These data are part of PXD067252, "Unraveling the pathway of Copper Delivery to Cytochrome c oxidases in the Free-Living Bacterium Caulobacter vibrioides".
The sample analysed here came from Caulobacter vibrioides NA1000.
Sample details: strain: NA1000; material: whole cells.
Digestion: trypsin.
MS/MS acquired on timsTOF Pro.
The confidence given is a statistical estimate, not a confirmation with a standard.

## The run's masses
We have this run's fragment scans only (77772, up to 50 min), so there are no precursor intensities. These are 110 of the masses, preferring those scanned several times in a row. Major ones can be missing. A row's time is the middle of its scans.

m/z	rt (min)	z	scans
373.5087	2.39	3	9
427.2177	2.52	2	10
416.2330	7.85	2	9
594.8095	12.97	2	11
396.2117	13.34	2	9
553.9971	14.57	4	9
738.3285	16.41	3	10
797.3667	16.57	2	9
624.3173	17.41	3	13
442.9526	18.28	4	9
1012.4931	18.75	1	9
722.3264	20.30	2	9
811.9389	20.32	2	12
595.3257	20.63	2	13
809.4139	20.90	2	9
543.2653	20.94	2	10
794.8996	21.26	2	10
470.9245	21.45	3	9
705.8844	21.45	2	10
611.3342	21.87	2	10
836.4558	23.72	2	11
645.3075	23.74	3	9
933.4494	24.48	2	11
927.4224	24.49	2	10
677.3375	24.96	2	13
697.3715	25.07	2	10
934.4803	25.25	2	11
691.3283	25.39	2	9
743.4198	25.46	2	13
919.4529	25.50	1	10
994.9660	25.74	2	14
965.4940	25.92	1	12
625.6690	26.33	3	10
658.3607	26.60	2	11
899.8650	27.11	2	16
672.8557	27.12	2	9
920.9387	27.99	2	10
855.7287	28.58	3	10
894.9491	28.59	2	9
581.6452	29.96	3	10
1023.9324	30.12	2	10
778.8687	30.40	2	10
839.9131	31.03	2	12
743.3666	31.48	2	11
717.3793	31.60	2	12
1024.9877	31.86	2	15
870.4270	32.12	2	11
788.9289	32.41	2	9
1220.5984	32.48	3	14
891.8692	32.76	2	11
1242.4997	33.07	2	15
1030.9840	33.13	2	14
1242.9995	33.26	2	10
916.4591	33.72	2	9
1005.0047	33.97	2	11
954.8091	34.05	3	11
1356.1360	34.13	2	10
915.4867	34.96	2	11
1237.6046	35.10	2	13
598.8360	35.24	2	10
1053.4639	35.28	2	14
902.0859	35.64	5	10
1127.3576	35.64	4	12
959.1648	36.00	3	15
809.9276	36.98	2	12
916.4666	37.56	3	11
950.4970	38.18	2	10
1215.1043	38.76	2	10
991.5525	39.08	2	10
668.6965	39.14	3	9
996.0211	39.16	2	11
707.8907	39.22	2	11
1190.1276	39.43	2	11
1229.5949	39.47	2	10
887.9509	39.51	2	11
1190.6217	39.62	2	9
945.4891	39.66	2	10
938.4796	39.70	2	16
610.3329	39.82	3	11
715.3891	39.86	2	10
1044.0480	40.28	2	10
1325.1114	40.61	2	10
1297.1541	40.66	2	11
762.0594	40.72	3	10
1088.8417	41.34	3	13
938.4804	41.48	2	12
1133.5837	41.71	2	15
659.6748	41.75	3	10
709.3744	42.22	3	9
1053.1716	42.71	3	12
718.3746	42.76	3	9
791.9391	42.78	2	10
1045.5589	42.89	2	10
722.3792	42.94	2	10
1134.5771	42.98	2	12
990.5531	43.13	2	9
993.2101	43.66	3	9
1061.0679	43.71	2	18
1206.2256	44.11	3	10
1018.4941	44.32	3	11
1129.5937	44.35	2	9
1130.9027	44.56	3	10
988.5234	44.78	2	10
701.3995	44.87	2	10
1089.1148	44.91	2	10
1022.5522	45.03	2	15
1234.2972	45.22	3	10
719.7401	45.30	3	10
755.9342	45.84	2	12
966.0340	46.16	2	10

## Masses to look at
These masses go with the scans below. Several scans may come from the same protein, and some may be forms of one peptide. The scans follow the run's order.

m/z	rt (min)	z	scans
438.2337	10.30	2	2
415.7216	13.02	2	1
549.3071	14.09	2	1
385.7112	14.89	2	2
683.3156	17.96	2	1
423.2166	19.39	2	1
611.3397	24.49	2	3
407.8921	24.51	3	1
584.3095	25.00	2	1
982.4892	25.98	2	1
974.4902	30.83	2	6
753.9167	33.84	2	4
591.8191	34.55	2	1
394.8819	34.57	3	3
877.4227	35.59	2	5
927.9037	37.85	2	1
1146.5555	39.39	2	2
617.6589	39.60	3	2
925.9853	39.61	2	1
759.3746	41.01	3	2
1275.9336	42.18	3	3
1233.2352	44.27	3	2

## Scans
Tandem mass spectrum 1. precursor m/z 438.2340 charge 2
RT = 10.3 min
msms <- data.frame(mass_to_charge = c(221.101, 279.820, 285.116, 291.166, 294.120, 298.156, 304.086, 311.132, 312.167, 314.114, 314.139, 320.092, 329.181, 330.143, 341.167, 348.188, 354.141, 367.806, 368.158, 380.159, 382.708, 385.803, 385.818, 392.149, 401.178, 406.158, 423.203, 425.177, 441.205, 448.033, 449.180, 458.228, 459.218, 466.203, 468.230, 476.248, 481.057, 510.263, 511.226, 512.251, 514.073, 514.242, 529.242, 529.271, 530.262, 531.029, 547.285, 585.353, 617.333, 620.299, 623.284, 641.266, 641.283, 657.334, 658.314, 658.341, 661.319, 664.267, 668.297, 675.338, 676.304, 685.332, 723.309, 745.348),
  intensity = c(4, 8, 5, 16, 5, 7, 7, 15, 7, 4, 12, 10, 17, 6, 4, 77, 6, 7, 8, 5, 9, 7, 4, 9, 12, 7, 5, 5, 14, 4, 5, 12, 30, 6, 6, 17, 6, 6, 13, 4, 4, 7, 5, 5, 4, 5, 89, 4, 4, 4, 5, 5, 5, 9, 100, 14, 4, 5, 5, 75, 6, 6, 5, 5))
Hits:
1. SLQAQGGSK	almost certain, 99%
Source protein: PurR-family transcriptional regulator (CCNA_00609, A0A0H3C549)
Fragment annotation:
y3	291.166
y4	348.188
y5	476.248
y6	547.285
y7	675.338
b3	329.181
y5-H2O	458.228
y5-NH3	459.218
y6-H2O	529.271
y6-NH3	530.262
y7-H2O	657.334
y7-NH3	658.314
b5-H2O	510.263
internal QGGS	330.143

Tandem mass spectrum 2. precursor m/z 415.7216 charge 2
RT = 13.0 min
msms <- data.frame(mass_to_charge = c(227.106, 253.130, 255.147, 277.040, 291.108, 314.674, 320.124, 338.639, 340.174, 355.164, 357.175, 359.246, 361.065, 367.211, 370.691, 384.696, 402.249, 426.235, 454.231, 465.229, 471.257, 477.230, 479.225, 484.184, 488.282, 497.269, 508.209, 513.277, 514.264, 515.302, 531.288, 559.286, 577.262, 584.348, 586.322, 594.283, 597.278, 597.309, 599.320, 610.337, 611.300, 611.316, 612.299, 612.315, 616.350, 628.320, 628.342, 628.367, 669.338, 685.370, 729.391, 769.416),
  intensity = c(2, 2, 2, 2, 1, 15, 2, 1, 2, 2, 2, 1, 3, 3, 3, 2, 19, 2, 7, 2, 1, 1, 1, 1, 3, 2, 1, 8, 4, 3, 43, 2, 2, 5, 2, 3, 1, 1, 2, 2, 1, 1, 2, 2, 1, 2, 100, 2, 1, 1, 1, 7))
Hits:
1. TTPEQVR	almost certain, 99%
Source protein: protein O-GlcNAc transferase (CCNA_01164, A0A0H3C799)
Fragment annotation:
y3	402.249
y4	531.288
y5	628.342
y5^2+	314.674
y6	729.391
y4-H2O	513.277
y4-NH3	514.264
y5-H2O	610.337
y5-NH3	611.316
internal PEQ	355.164
internal EQV	357.175
internal PEQV	454.231

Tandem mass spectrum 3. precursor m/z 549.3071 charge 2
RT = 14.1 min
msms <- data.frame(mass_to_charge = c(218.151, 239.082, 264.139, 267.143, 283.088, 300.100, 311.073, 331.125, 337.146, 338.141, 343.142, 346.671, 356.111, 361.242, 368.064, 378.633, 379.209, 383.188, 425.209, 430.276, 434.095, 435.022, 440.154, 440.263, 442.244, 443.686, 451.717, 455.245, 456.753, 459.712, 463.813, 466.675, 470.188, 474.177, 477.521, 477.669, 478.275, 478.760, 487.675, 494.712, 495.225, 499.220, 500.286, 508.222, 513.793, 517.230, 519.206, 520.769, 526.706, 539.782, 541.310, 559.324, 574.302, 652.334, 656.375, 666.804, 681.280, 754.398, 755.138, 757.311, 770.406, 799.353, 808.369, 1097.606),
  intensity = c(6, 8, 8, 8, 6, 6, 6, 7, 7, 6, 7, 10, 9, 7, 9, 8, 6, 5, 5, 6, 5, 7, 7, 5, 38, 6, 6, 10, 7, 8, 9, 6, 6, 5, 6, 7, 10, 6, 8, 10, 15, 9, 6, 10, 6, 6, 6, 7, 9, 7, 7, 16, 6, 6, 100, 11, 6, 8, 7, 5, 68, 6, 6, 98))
Hits:
1. AAGKNPEGVVR	almost certain, 99%
Source protein: Chemotaxis protein CheA (cheAI, A0A0H3C5E9)
Fragment annotation:
y4	430.276
y5	559.324
y6	656.375
y7	770.406
y9^2+	478.275
y10^2+	513.793
b5	442.244
y5-H2O	541.310
b5-NH3	425.209
parent	1097.606

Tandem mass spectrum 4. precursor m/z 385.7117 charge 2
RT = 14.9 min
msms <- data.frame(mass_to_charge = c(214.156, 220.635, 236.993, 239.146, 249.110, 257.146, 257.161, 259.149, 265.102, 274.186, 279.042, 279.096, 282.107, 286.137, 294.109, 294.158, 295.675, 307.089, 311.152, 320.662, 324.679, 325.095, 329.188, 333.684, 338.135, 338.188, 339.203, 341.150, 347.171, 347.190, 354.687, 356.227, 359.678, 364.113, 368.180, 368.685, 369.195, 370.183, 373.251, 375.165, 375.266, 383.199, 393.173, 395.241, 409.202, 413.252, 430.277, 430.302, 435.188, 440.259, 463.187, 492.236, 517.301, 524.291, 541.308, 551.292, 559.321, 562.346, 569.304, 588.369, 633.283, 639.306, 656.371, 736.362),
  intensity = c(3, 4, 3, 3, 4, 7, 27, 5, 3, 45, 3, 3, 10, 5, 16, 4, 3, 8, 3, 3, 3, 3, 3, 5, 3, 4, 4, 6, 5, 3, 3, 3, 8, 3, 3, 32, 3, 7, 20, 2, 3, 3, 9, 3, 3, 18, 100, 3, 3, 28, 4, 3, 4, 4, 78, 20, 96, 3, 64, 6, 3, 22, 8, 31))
Against scan 3, this peptide measures about 327.19 Da lighter. Shared peaks include scan 3's y4, y5 and y6.
Hits:
1. NPEGVVR	almost certain, 99%
Source protein: Chemotaxis protein CheA (cheAI, A0A0H3C5E9)
Fragment annotation:
y2	274.186
y3	373.251
y4	430.277
y5	559.321
y6	656.371
b3	341.150
y2-NH3	257.161
y3-NH3	356.227
y4-NH3	413.252
y5-H2O	541.308
internal EGV	286.137

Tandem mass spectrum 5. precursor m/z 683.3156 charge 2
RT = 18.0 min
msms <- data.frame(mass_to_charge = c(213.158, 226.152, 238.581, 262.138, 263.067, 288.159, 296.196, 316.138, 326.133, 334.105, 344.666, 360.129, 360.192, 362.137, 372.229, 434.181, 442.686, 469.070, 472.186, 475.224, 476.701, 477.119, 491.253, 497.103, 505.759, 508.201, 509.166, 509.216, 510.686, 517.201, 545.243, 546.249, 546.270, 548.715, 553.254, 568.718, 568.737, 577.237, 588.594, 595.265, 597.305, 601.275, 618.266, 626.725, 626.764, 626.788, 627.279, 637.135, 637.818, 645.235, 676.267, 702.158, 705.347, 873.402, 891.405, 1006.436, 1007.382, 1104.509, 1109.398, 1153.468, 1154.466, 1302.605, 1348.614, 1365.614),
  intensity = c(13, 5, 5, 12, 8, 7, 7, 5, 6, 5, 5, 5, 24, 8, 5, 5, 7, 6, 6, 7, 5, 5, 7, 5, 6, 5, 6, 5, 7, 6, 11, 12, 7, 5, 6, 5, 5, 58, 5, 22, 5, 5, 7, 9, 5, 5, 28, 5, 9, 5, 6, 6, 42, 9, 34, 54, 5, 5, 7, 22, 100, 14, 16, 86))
Hits:
1. LVM(ox)DGENTEVDK	almost certain, 99%
Source protein: Chemotaxis protein CheA (cheAI, A0A0H3C5E9)
Fragment annotation:
y2	262.138
y6	705.347
y8	891.405
y9	1006.436
y10	1153.468
y10^2+	577.237
y11^2+	626.764
b2	213.158
b3	360.192
b4	475.224
b10	1104.509
y6-NH3^2+	344.666
y8-H2O	873.402
y10-NH3^2+	568.718
y11-NH3^2+	618.266
b3-CH4SO	296.196
parent	1365.614
internal VM(ox)D	362.137

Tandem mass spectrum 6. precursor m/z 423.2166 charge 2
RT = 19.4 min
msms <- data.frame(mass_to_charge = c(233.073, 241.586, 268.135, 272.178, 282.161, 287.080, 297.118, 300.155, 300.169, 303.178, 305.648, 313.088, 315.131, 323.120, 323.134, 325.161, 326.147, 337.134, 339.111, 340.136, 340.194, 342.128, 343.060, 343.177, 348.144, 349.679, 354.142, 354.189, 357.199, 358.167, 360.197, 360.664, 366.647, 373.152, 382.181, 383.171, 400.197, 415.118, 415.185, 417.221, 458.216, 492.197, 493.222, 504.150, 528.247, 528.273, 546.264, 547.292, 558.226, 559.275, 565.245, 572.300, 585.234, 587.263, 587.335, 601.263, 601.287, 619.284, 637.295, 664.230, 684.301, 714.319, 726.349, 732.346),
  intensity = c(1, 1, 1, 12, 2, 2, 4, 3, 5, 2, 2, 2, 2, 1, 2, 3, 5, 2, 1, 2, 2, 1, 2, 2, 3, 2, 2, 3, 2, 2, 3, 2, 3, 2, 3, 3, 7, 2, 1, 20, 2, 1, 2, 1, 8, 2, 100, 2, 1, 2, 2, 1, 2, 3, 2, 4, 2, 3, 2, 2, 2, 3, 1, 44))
Hits:
1. LWEGQGR	almost certain, 99%
Source protein: protein O-GlcNAc transferase (CCNA_01164, A0A0H3C799)
Fragment annotation:
y3	360.197
y4	417.221
y5	546.264
y6	732.346
b2	300.169
y3-NH3	343.177
y4-NH3	400.197
y5-H2O	528.247
y6-H2O	714.319
y6-NH3^2+	358.167
b2-H2O	282.161
a2	272.178
internal EGQ-H2O	297.118
internal EGQ	315.131
internal WEG	373.152

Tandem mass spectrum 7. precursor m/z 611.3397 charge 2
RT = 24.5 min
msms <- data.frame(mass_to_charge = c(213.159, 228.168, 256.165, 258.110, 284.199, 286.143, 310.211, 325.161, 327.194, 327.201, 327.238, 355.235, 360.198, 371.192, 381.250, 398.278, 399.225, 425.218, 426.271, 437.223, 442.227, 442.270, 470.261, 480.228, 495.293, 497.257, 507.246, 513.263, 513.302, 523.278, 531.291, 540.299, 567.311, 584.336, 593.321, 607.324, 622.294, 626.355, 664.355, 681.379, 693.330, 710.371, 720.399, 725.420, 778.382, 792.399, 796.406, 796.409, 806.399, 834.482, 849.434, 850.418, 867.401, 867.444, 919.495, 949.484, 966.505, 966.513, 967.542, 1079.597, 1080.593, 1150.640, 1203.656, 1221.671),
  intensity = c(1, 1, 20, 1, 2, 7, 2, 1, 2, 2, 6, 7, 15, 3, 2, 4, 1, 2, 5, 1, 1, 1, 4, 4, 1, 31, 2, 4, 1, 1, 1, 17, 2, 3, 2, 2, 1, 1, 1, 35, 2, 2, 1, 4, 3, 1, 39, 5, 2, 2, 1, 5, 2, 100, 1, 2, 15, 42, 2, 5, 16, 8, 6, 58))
Hits:
1. AALVADAIHGQR	almost certain, 99%
Source protein: Chemotaxis protein CheA (cheAI, A0A0H3C5E9)
Fragment annotation:
y3	360.198
y4	497.257
y6	681.379
y7	796.406
y8	867.444
y9	966.513
y10	1079.597
y10^2+	540.299
y11	1150.640
b3	256.165
b4	355.235
b5	426.271
b8	725.420
b10	919.495
y4-NH3	480.228
y5-NH3	593.321
y6-NH3	664.355
y8-H2O	849.434
y8-NH3	850.418
y8-H2O^2+	425.218
y9-NH3	949.484
y10-H2O^2+	531.291
y11-NH3^2+	567.311
a3	228.168
a4	327.238
a5	398.278
parent	1221.671
internal LV	213.159
internal ADA	258.110
internal ALV	284.199
internal VAD	286.143
internal ADAI	371.192
internal LVAD	399.225

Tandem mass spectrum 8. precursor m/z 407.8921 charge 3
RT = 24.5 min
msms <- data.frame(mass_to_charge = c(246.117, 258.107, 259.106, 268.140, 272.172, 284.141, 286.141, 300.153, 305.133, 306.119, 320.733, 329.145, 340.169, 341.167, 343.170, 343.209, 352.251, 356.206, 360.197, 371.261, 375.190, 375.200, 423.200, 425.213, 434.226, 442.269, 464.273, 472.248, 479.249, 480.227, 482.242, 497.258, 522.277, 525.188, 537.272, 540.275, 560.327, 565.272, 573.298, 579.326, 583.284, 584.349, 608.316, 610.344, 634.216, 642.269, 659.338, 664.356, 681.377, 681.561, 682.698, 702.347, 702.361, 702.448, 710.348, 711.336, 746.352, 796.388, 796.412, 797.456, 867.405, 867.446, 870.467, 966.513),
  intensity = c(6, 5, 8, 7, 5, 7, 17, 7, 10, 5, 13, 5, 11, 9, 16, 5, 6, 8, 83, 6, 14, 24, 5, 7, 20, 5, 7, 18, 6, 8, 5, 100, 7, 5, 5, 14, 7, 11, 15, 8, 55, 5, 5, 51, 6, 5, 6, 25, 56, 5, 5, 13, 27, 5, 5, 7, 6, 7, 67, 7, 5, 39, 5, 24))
Same neutral mass as scan 7, in a different charge state and at about the same time. The peaks in common include scan 7's y3, y4, y6, y7, y8 and y9.
Hits:
1. AALVADAIHGQR	highly likely, 90%
Source protein: Chemotaxis protein CheA (cheAI, A0A0H3C5E9)
Fragment annotation:
y3	360.197
y4	497.258
y5	610.344
y6	681.377
y7	796.412
y8	867.446
y8^2+	434.226
y9	966.513
y3-NH3	343.170
y4-H2O	479.249
y4-NH3	480.227
y6-NH3	664.356
internal ADA	258.107
internal VAD	286.141

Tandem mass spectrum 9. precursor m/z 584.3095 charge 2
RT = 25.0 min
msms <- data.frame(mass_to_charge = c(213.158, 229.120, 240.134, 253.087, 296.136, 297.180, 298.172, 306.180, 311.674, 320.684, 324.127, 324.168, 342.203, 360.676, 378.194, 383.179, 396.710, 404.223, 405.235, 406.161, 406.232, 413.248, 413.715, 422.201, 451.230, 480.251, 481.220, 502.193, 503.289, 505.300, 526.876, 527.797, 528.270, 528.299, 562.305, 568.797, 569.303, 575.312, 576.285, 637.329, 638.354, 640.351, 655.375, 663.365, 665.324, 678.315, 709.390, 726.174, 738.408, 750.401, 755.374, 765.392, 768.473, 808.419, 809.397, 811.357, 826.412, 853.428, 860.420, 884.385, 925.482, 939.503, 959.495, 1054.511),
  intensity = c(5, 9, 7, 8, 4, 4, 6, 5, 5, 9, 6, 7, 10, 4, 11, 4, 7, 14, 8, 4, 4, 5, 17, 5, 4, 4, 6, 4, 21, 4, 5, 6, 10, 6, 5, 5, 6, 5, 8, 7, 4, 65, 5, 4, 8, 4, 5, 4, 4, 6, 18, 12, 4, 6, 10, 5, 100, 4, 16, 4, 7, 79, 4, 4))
Hits:
1. DILADHVSAAR	almost certain, 99%
Source protein: Chemotaxis protein CheA (cheAI, A0A0H3C5E9)
Fragment annotation:
y4	404.223
y5	503.289
y6	640.351
y6^2+	320.684
y7	755.374
y7^2+	378.194
y8	826.412
y8^2+	413.715
y9	939.503
b2	229.120
b3	342.203
b5	528.270
b6	665.324
y6-H2O^2+	311.674
y8-H2O	808.419
y8-NH3	809.397
a6	637.329
parent-H2O^2+	575.312
internal HVS	324.168

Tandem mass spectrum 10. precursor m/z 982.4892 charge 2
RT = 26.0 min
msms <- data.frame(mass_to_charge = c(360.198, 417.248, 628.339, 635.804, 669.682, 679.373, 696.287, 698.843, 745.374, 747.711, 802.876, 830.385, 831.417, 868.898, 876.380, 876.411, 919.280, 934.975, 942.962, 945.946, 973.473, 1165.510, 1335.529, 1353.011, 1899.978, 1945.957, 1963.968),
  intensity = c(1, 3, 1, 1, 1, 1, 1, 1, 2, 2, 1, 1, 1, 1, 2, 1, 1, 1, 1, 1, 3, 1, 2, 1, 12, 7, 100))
Hits:
1. LVM(ox)DGENTEVDKTVIER	highly likely, 90%
Source protein: Chemotaxis protein CheA (cheAI, A0A0H3C5E9)
Fragment annotation:
y3	417.248
y13^2+	745.374
y14^2+	802.876
y15^2+	876.411
b3	360.198
b8	876.380
parent-H2O^2+	973.473
parent	1963.968

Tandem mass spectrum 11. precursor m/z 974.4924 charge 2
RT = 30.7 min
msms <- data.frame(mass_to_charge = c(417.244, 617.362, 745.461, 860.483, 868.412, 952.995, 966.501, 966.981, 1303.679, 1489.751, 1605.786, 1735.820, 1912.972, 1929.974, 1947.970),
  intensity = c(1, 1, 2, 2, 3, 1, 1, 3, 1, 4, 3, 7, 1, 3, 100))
Hits:
1. LVMDGENTEVDKTVIER	highly likely, 90%
Source protein: Chemotaxis protein CheA (cheAI, A0A0H3C5E9)
Fragment annotation:
y3	417.244
y5	617.362
y6	745.461
y7	860.483
y11	1303.679
y13	1489.751
y15	1735.820
y15^2+	868.412
parent	1947.970

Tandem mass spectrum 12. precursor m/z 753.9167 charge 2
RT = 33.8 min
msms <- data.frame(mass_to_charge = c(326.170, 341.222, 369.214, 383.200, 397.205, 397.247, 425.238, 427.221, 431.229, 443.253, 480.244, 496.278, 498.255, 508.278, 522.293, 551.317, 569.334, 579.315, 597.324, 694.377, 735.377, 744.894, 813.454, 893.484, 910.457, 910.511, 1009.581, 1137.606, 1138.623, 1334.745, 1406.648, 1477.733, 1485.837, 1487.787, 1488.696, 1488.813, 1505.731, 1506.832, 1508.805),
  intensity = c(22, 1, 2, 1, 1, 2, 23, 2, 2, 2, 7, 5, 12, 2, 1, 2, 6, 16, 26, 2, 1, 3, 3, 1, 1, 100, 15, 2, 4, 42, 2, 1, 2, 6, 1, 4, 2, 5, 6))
Hits:
1. ATPVEVPGPGQSVIR	highly likely, 90%
Source protein: Chemotaxis protein CheA (cheAI, A0A0H3C5E9)
Fragment annotation:
y8	813.454
y9	910.511
y10	1009.581
y11	1138.623
y13	1334.745
b4	369.214
b5	498.255
b6	597.324
b7	694.377
y9-NH3	893.484
b5-H2O	480.244
b6-H2O	579.315
parent	1506.832
internal PVE	326.170
internal PVEV	425.238
internal TPVE	427.221
internal PVEVP	522.293

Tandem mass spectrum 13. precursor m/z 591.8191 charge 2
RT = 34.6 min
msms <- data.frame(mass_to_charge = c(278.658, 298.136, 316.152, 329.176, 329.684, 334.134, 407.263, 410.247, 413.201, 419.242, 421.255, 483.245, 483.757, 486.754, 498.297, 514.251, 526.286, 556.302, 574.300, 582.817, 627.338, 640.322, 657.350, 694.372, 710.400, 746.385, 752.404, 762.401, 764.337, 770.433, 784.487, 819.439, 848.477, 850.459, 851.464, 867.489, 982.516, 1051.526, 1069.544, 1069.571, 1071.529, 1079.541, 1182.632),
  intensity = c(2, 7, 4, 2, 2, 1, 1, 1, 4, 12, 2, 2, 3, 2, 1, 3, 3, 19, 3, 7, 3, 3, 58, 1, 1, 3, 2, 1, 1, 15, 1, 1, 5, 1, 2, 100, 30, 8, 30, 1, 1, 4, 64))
Hits:
1. LSDPITHMLR	almost certain, 99%
Source protein: Chemotaxis protein CheA (cheAI, A0A0H3C5E9)
Fragment annotation:
y3	419.242
y4	556.302
y5	657.350
y5^2+	329.176
y6	770.433
y7	867.489
y8	982.516
y9	1069.544
b3	316.152
b4	413.201
b5	526.286
b6	627.338
y5-NH3	640.322
y7-NH3	850.459
y8-NH3^2+	483.245
y9-H2O	1051.526
b3-H2O	298.136
b7-H2O	746.385
parent-H2O^2+	582.817
parent	1182.632

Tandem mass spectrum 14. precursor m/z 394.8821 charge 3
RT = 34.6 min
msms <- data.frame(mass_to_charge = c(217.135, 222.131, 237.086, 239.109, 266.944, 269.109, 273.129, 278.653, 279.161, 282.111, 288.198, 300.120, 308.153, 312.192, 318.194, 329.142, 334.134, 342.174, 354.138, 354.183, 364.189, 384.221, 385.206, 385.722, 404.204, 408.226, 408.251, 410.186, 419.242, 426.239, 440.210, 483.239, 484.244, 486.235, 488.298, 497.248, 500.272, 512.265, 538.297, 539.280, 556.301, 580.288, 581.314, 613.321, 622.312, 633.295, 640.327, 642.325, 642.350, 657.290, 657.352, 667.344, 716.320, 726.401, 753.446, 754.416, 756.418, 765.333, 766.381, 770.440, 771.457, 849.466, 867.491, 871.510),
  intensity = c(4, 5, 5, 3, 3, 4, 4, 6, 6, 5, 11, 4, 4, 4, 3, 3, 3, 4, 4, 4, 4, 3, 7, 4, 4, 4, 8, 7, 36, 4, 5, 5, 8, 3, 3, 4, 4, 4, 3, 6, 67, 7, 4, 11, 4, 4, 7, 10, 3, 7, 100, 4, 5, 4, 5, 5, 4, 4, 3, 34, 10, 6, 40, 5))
The same neutral mass as scan 13, at another charge and at about the same time. The peaks in common include that scan's y3, y4, y5, y6 and y7.
Hits:
1. LSDPITHMLR	almost certain, 99%
Source protein: Chemotaxis protein CheA (cheAI, A0A0H3C5E9)
Fragment annotation:
y2	288.198
y3	419.242
y4	556.301
y4^2+	278.653
y5	657.352
y6	770.440
y6^2+	385.722
y7	867.491
y4-NH3	539.280
y5-NH3	640.327
y7-H2O	849.466
y8-NH3^2+	483.239
internal HM	269.109
internal SDP-H2O	282.111
internal SDP	300.120
internal PIT	312.192
internal PITHM	580.288

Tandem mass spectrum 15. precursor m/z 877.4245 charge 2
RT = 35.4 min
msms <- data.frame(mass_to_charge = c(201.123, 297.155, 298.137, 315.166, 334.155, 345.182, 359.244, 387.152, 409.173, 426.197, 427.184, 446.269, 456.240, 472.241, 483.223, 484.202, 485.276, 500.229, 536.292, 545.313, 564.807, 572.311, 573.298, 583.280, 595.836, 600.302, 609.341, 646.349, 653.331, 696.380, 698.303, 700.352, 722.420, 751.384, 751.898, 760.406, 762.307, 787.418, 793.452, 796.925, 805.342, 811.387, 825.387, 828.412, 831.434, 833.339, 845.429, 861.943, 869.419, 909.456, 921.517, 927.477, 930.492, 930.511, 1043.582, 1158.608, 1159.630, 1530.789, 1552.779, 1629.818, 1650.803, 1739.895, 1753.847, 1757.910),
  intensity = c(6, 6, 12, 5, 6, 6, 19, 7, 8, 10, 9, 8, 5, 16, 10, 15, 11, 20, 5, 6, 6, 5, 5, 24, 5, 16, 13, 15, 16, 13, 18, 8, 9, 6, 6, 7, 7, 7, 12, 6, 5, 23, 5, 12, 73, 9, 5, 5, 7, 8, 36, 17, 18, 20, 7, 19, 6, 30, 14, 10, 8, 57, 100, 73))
Hits:
1. IGEAEDM(ox)AGAAIYLASR	highly likely, 90%
Source protein: D-xylose 1-dehydrogenase (CCNA_01642, A0A0H3C8G0)
Fragment annotation:
y4	446.269
y5	609.341
y6	722.420
y7	793.452
y9	921.517
b5	500.229
b7	762.307
b8	833.339
b7-CH4SO	698.303
a5	472.241
a8	805.342
parent-CH4SO^2+	845.429
parent	1753.847

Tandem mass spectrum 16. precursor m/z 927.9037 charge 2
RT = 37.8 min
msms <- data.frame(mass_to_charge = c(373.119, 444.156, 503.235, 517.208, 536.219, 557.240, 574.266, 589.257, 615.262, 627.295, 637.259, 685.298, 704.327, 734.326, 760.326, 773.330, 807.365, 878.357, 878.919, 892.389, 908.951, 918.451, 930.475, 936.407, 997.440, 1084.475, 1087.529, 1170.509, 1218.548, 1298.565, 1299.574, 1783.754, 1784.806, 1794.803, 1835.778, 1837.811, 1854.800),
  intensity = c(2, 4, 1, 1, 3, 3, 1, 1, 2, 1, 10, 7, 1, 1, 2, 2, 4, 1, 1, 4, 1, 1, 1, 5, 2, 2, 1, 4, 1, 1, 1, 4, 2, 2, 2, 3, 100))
Hits:
1. APC(cam)DLQSFEAVTMDDR	almost certain, 99%
Source protein: PurR-family transcriptional regulator (CCNA_00609, A0A0H3C549)
Fragment annotation:
y4	536.219
y5	637.259
y7	807.365
y8	936.407
y10	1170.509
y11	1298.565
y15	1783.754
y15^2+	892.389
b4	444.156
b5	557.240
b6	685.298
b11	1218.548
parent	1854.800
internal PC(cam)D	373.119
internal C(cam)DLQ	517.208
y11 13C	1299.574

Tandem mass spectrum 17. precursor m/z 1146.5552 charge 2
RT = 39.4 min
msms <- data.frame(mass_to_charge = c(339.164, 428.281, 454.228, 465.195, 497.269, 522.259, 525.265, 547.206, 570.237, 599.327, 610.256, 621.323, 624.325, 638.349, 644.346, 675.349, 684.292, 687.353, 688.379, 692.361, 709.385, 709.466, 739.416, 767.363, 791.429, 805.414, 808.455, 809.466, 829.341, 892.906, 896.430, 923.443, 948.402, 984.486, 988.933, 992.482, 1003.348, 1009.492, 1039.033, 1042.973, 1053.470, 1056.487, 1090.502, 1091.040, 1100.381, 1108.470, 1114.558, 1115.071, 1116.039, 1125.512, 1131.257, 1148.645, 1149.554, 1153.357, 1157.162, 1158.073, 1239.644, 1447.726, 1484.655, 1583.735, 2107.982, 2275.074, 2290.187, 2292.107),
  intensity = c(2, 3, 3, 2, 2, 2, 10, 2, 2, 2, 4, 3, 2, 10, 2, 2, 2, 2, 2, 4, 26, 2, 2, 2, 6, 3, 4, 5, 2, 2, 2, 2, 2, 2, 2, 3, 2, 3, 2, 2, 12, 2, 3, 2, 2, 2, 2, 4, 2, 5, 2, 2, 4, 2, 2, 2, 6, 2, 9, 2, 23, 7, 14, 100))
Hits:
1. LAPENIAVSC(cam)IAPGAFASDM(ox)NK	highly likely, 90%
Source protein: D-xylose 1-dehydrogenase (CCNA_01642, A0A0H3C8G0)
Fragment annotation:
y5	610.256
y10	1053.470
y14	1484.655
y15	1583.735
y20	2107.982
b5	525.265
b6	638.349
b7	709.385
b8	808.455
b12	1239.644
b6-NH3	621.323
b7-NH3	692.361
b8-NH3	791.429
b15-NH3	1447.726
a5	497.269
parent-CH4SO^2+	1114.558
parent	2292.107
internal PENI	454.228

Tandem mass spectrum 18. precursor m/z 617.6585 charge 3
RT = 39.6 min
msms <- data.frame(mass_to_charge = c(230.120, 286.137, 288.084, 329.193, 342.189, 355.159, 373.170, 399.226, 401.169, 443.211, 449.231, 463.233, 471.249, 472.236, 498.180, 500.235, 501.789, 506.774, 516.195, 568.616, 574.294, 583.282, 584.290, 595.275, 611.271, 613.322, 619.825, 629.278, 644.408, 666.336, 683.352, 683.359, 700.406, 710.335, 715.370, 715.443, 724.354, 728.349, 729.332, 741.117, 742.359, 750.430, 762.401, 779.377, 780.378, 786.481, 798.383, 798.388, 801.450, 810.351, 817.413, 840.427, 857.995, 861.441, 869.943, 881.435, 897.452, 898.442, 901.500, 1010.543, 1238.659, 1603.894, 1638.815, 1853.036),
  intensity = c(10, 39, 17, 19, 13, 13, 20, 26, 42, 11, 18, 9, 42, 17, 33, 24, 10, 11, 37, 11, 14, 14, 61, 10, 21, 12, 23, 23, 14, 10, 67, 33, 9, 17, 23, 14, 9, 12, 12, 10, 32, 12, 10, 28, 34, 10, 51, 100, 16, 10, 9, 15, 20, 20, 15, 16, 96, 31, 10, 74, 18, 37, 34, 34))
Hits:
1. IVDDGIDILVDVNGHTR	almost certain, 99%
Source protein: protein O-GlcNAc transferase (CCNA_01164, A0A0H3C799)
Fragment annotation:
y5	584.290
y6	683.359
y6^2+	342.189
y7	798.383
y8	897.452
y8^2+	449.231
y9	1010.543
y11	1238.659
y11^2+	619.825
y14^2+	762.401
y15	1638.815
b4	443.211
b5	500.235
b6	613.322
b7	728.349
y6-NH3	666.336
y7-H2O	780.378
b7-H2O	710.335
internal DDG	288.084
internal GIDI	399.226
internal DDGI	401.169

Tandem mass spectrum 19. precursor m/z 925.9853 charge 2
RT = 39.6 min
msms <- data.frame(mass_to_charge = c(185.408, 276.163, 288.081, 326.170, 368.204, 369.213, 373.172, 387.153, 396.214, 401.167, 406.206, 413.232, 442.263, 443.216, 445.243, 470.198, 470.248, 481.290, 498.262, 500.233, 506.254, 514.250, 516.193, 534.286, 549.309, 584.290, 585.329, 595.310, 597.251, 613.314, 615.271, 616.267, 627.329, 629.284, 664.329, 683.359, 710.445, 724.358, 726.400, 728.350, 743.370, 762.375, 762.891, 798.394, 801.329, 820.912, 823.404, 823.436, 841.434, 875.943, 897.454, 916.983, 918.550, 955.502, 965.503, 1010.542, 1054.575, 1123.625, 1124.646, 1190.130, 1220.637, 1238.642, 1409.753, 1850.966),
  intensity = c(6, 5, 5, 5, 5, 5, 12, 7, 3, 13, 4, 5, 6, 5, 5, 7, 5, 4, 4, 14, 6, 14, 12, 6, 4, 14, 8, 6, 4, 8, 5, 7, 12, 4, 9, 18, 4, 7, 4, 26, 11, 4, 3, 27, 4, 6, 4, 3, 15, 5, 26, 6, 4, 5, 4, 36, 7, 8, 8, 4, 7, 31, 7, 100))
The same neutral mass as scan 18, in a different charge state and at about the same time. The peaks in common include that scan's b6, b7, y5, y6, y7, y8, y9 and y11.
Hits:
1. IVDDGIDILVDVNGHTR	almost certain, 99%
Source protein: protein O-GlcNAc transferase (CCNA_01164, A0A0H3C799)
Fragment annotation:
y2	276.163
y3	413.232
y4	470.248
y5	584.290
y6	683.359
y7	798.394
y8	897.454
y9	1010.542
y10	1123.625
y11	1238.642
b4	443.216
b5	500.233
b6	613.314
b7	728.350
b8	841.434
y11-H2O	1220.637
b6-H2O	595.310
b8-H2O	823.404
a6	585.329
parent-H2O^2+	916.983
parent	1850.966
internal DDG	288.081
internal VDDG	387.153
internal DDGI	401.167

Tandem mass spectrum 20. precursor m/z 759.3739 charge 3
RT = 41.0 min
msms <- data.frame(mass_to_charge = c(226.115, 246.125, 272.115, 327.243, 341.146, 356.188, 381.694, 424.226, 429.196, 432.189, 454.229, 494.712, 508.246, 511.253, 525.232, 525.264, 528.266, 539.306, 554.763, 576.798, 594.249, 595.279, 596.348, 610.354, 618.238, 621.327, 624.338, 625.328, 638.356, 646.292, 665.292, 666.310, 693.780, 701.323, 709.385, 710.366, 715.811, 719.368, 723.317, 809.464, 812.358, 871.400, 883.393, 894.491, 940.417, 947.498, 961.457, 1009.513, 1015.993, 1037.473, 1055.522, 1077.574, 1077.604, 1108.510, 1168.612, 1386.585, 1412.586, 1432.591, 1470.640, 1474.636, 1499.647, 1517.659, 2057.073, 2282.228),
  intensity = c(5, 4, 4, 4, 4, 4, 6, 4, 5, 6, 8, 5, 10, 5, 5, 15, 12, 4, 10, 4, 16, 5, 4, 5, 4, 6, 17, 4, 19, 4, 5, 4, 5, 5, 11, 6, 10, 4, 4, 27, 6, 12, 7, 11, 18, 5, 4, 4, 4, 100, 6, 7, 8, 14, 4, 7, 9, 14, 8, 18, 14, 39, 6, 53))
Relative to scan 17, this peptide measures about 16.00 Da lighter. The peaks in common include scan 17's b5, b6 and b7. Moved by the same mass: that scan's y5 to 594.249, y10 to 1037.473.
Hits:
1. LAPENIAVSC(cam)IAPGAFASDMNK	almost certain, 99%
Source protein: D-xylose 1-dehydrogenase (CCNA_01642, A0A0H3C8G0)
Fragment annotation:
y5	594.249
y6	665.292
y7	812.358
y8	883.393
y9	940.417
y10	1037.473
y11	1108.510
y11^2+	554.763
b5	525.264
b6	638.356
b7	709.385
b10	1055.522
b11	1168.612
b5-NH3	508.246
b6-NH3	621.327
a6	610.354
internal PEN	341.146
internal SC(cam)IA	432.189
internal PENI	454.229
internal PENIAV	624.338

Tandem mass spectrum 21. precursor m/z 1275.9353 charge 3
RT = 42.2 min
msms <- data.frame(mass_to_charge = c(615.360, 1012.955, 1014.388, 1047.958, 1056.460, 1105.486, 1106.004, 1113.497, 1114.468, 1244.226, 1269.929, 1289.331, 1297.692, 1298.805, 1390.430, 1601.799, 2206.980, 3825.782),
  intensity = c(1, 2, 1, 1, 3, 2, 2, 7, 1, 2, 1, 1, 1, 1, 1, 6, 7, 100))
Hits:
1. KAAAC(cam)DAAAEELSQYGEC(cam)VSLPGDVSTMEGIQGLAAR	about even, 60%
Source protein: D-xylose 1-dehydrogenase (CCNA_01642, A0A0H3C8G0), if the peptide is right
Fragment annotation:
y6	615.360
y16	1601.799
b19^2+	1012.955
b20^2+	1056.460
b20-NH3^2+	1047.958
b21-H2O	2206.980
parent-H2O^3+	1269.929
parent	3825.782

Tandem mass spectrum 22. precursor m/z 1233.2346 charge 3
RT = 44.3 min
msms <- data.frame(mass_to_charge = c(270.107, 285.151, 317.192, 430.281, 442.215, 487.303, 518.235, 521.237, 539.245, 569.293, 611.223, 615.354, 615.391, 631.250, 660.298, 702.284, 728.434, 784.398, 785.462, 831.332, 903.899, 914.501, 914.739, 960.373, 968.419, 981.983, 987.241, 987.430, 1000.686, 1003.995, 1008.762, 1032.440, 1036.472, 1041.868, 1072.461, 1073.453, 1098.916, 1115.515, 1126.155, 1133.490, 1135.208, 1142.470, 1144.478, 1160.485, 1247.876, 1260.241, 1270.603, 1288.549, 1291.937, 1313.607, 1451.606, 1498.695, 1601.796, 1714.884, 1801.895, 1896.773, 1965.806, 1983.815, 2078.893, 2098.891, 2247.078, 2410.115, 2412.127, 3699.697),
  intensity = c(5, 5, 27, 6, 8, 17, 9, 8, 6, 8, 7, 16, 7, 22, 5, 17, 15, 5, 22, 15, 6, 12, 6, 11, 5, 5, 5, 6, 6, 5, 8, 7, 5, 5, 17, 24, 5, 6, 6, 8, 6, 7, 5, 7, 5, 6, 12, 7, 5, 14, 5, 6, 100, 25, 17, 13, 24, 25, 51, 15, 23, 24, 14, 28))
Hits:
1. AAAC(cam)DAAAEELSQYGEC(cam)VSLPGDVSTMEGIQGLAAR	almost certain, 99%
Source protein: D-xylose 1-dehydrogenase (CCNA_01642, A0A0H3C8G0)
Fragment annotation:
y3	317.192
y4	430.281
y5	487.303
y6	615.354
y7	728.434
y8	785.462
y9	914.501
y16	1601.796
y17	1714.884
y18	1801.895
y22	2247.078
y23	2410.115
y28^2+	1498.695
b7	631.250
b8	702.284
b9	831.332
b10	960.373
b11	1073.453
b12	1160.485
b13	1288.549
b14	1451.606
b18	1896.773
b19	1983.815
y22-NH3^2+	1115.515
b12-H2O	1142.470
b19-H2O	1965.806
b20-H2O	2078.893
internal PGD	270.107

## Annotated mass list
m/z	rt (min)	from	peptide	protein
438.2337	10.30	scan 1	SLQAQGGSK	PurR-family transcriptional regulator (A0A0H3C549)
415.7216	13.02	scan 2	TTPEQVR	protein O-GlcNAc transferase (A0A0H3C799)
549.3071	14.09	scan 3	AAGKNPEGVVR	cheAI
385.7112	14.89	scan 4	NPEGVVR	cheAI
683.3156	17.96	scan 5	LVM(ox)DGENTEVDK	cheAI
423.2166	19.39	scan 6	LWEGQGR	protein O-GlcNAc transferase (A0A0H3C799)
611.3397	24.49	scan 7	AALVADAIHGQR	cheAI
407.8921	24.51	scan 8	AALVADAIHGQR	cheAI
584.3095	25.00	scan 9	DILADHVSAAR	cheAI
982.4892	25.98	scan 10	LVM(ox)DGENTEVDKTVIER	cheAI
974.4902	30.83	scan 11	LVMDGENTEVDKTVIER	cheAI
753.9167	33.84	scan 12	ATPVEVPGPGQSVIR	cheAI
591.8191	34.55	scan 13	LSDPITHMLR	cheAI
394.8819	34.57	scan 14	LSDPITHMLR	cheAI
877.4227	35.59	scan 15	IGEAEDM(ox)AGAAIYLASR	D-xylose 1-dehydrogenase (A0A0H3C8G0)
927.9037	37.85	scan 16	APC(cam)DLQSFEAVTMDDR	PurR-family transcriptional regulator (A0A0H3C549)
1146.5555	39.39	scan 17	LAPENIAVSC(cam)IAPGAFASDM(ox)NK	D-xylose 1-dehydrogenase (A0A0H3C8G0)
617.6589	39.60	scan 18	IVDDGIDILVDVNGHTR	protein O-GlcNAc transferase (A0A0H3C799)
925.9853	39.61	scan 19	IVDDGIDILVDVNGHTR	protein O-GlcNAc transferase (A0A0H3C799)
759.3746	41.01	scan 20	LAPENIAVSC(cam)IAPGAFASDMNK	D-xylose 1-dehydrogenase (A0A0H3C8G0)
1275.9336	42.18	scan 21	KAAAC(cam)DAAAEELSQYGEC(cam)VSLPGDVSTMEGIQGLAAR (uncertain)	D-xylose 1-dehydrogenase (A0A0H3C8G0), if the peptide is right
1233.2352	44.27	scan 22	AAAC(cam)DAAAEELSQYGEC(cam)VSLPGDVSTMEGIQGLAAR	D-xylose 1-dehydrogenase (A0A0H3C8G0)

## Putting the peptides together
- Scans 1 and 16: 2 peptides of PurR-family transcriptional regulator (CCNA_00609, A0A0H3C549). These scans cover residues 60-68 and 158-173 of its 348 residues.
- Scans 2, 6, 18 and 19: 3 peptides of protein O-GlcNAc transferase (CCNA_01164, A0A0H3C799). These scans cover residues 230-236, 322-338 and 666-672 of its 672 residues.
- Scans 3, 4, 5, 7, 8, 9, 10, 11, 12, 13 and 14: 8 peptides of Chemotaxis protein CheA (cheAI, A0A0H3C5E9). These scans cover residues 95-105, 349-363, 451-477, 492-502 and 692-703 of its 762 residues.
- Scans 15, 17, 20 and 22: 3 peptides of D-xylose 1-dehydrogenase (CCNA_01642, A0A0H3C8G0). These scans cover residues 44-79, 180-201 and 219-235 of its 255 residues. Scan 21 may belong here too.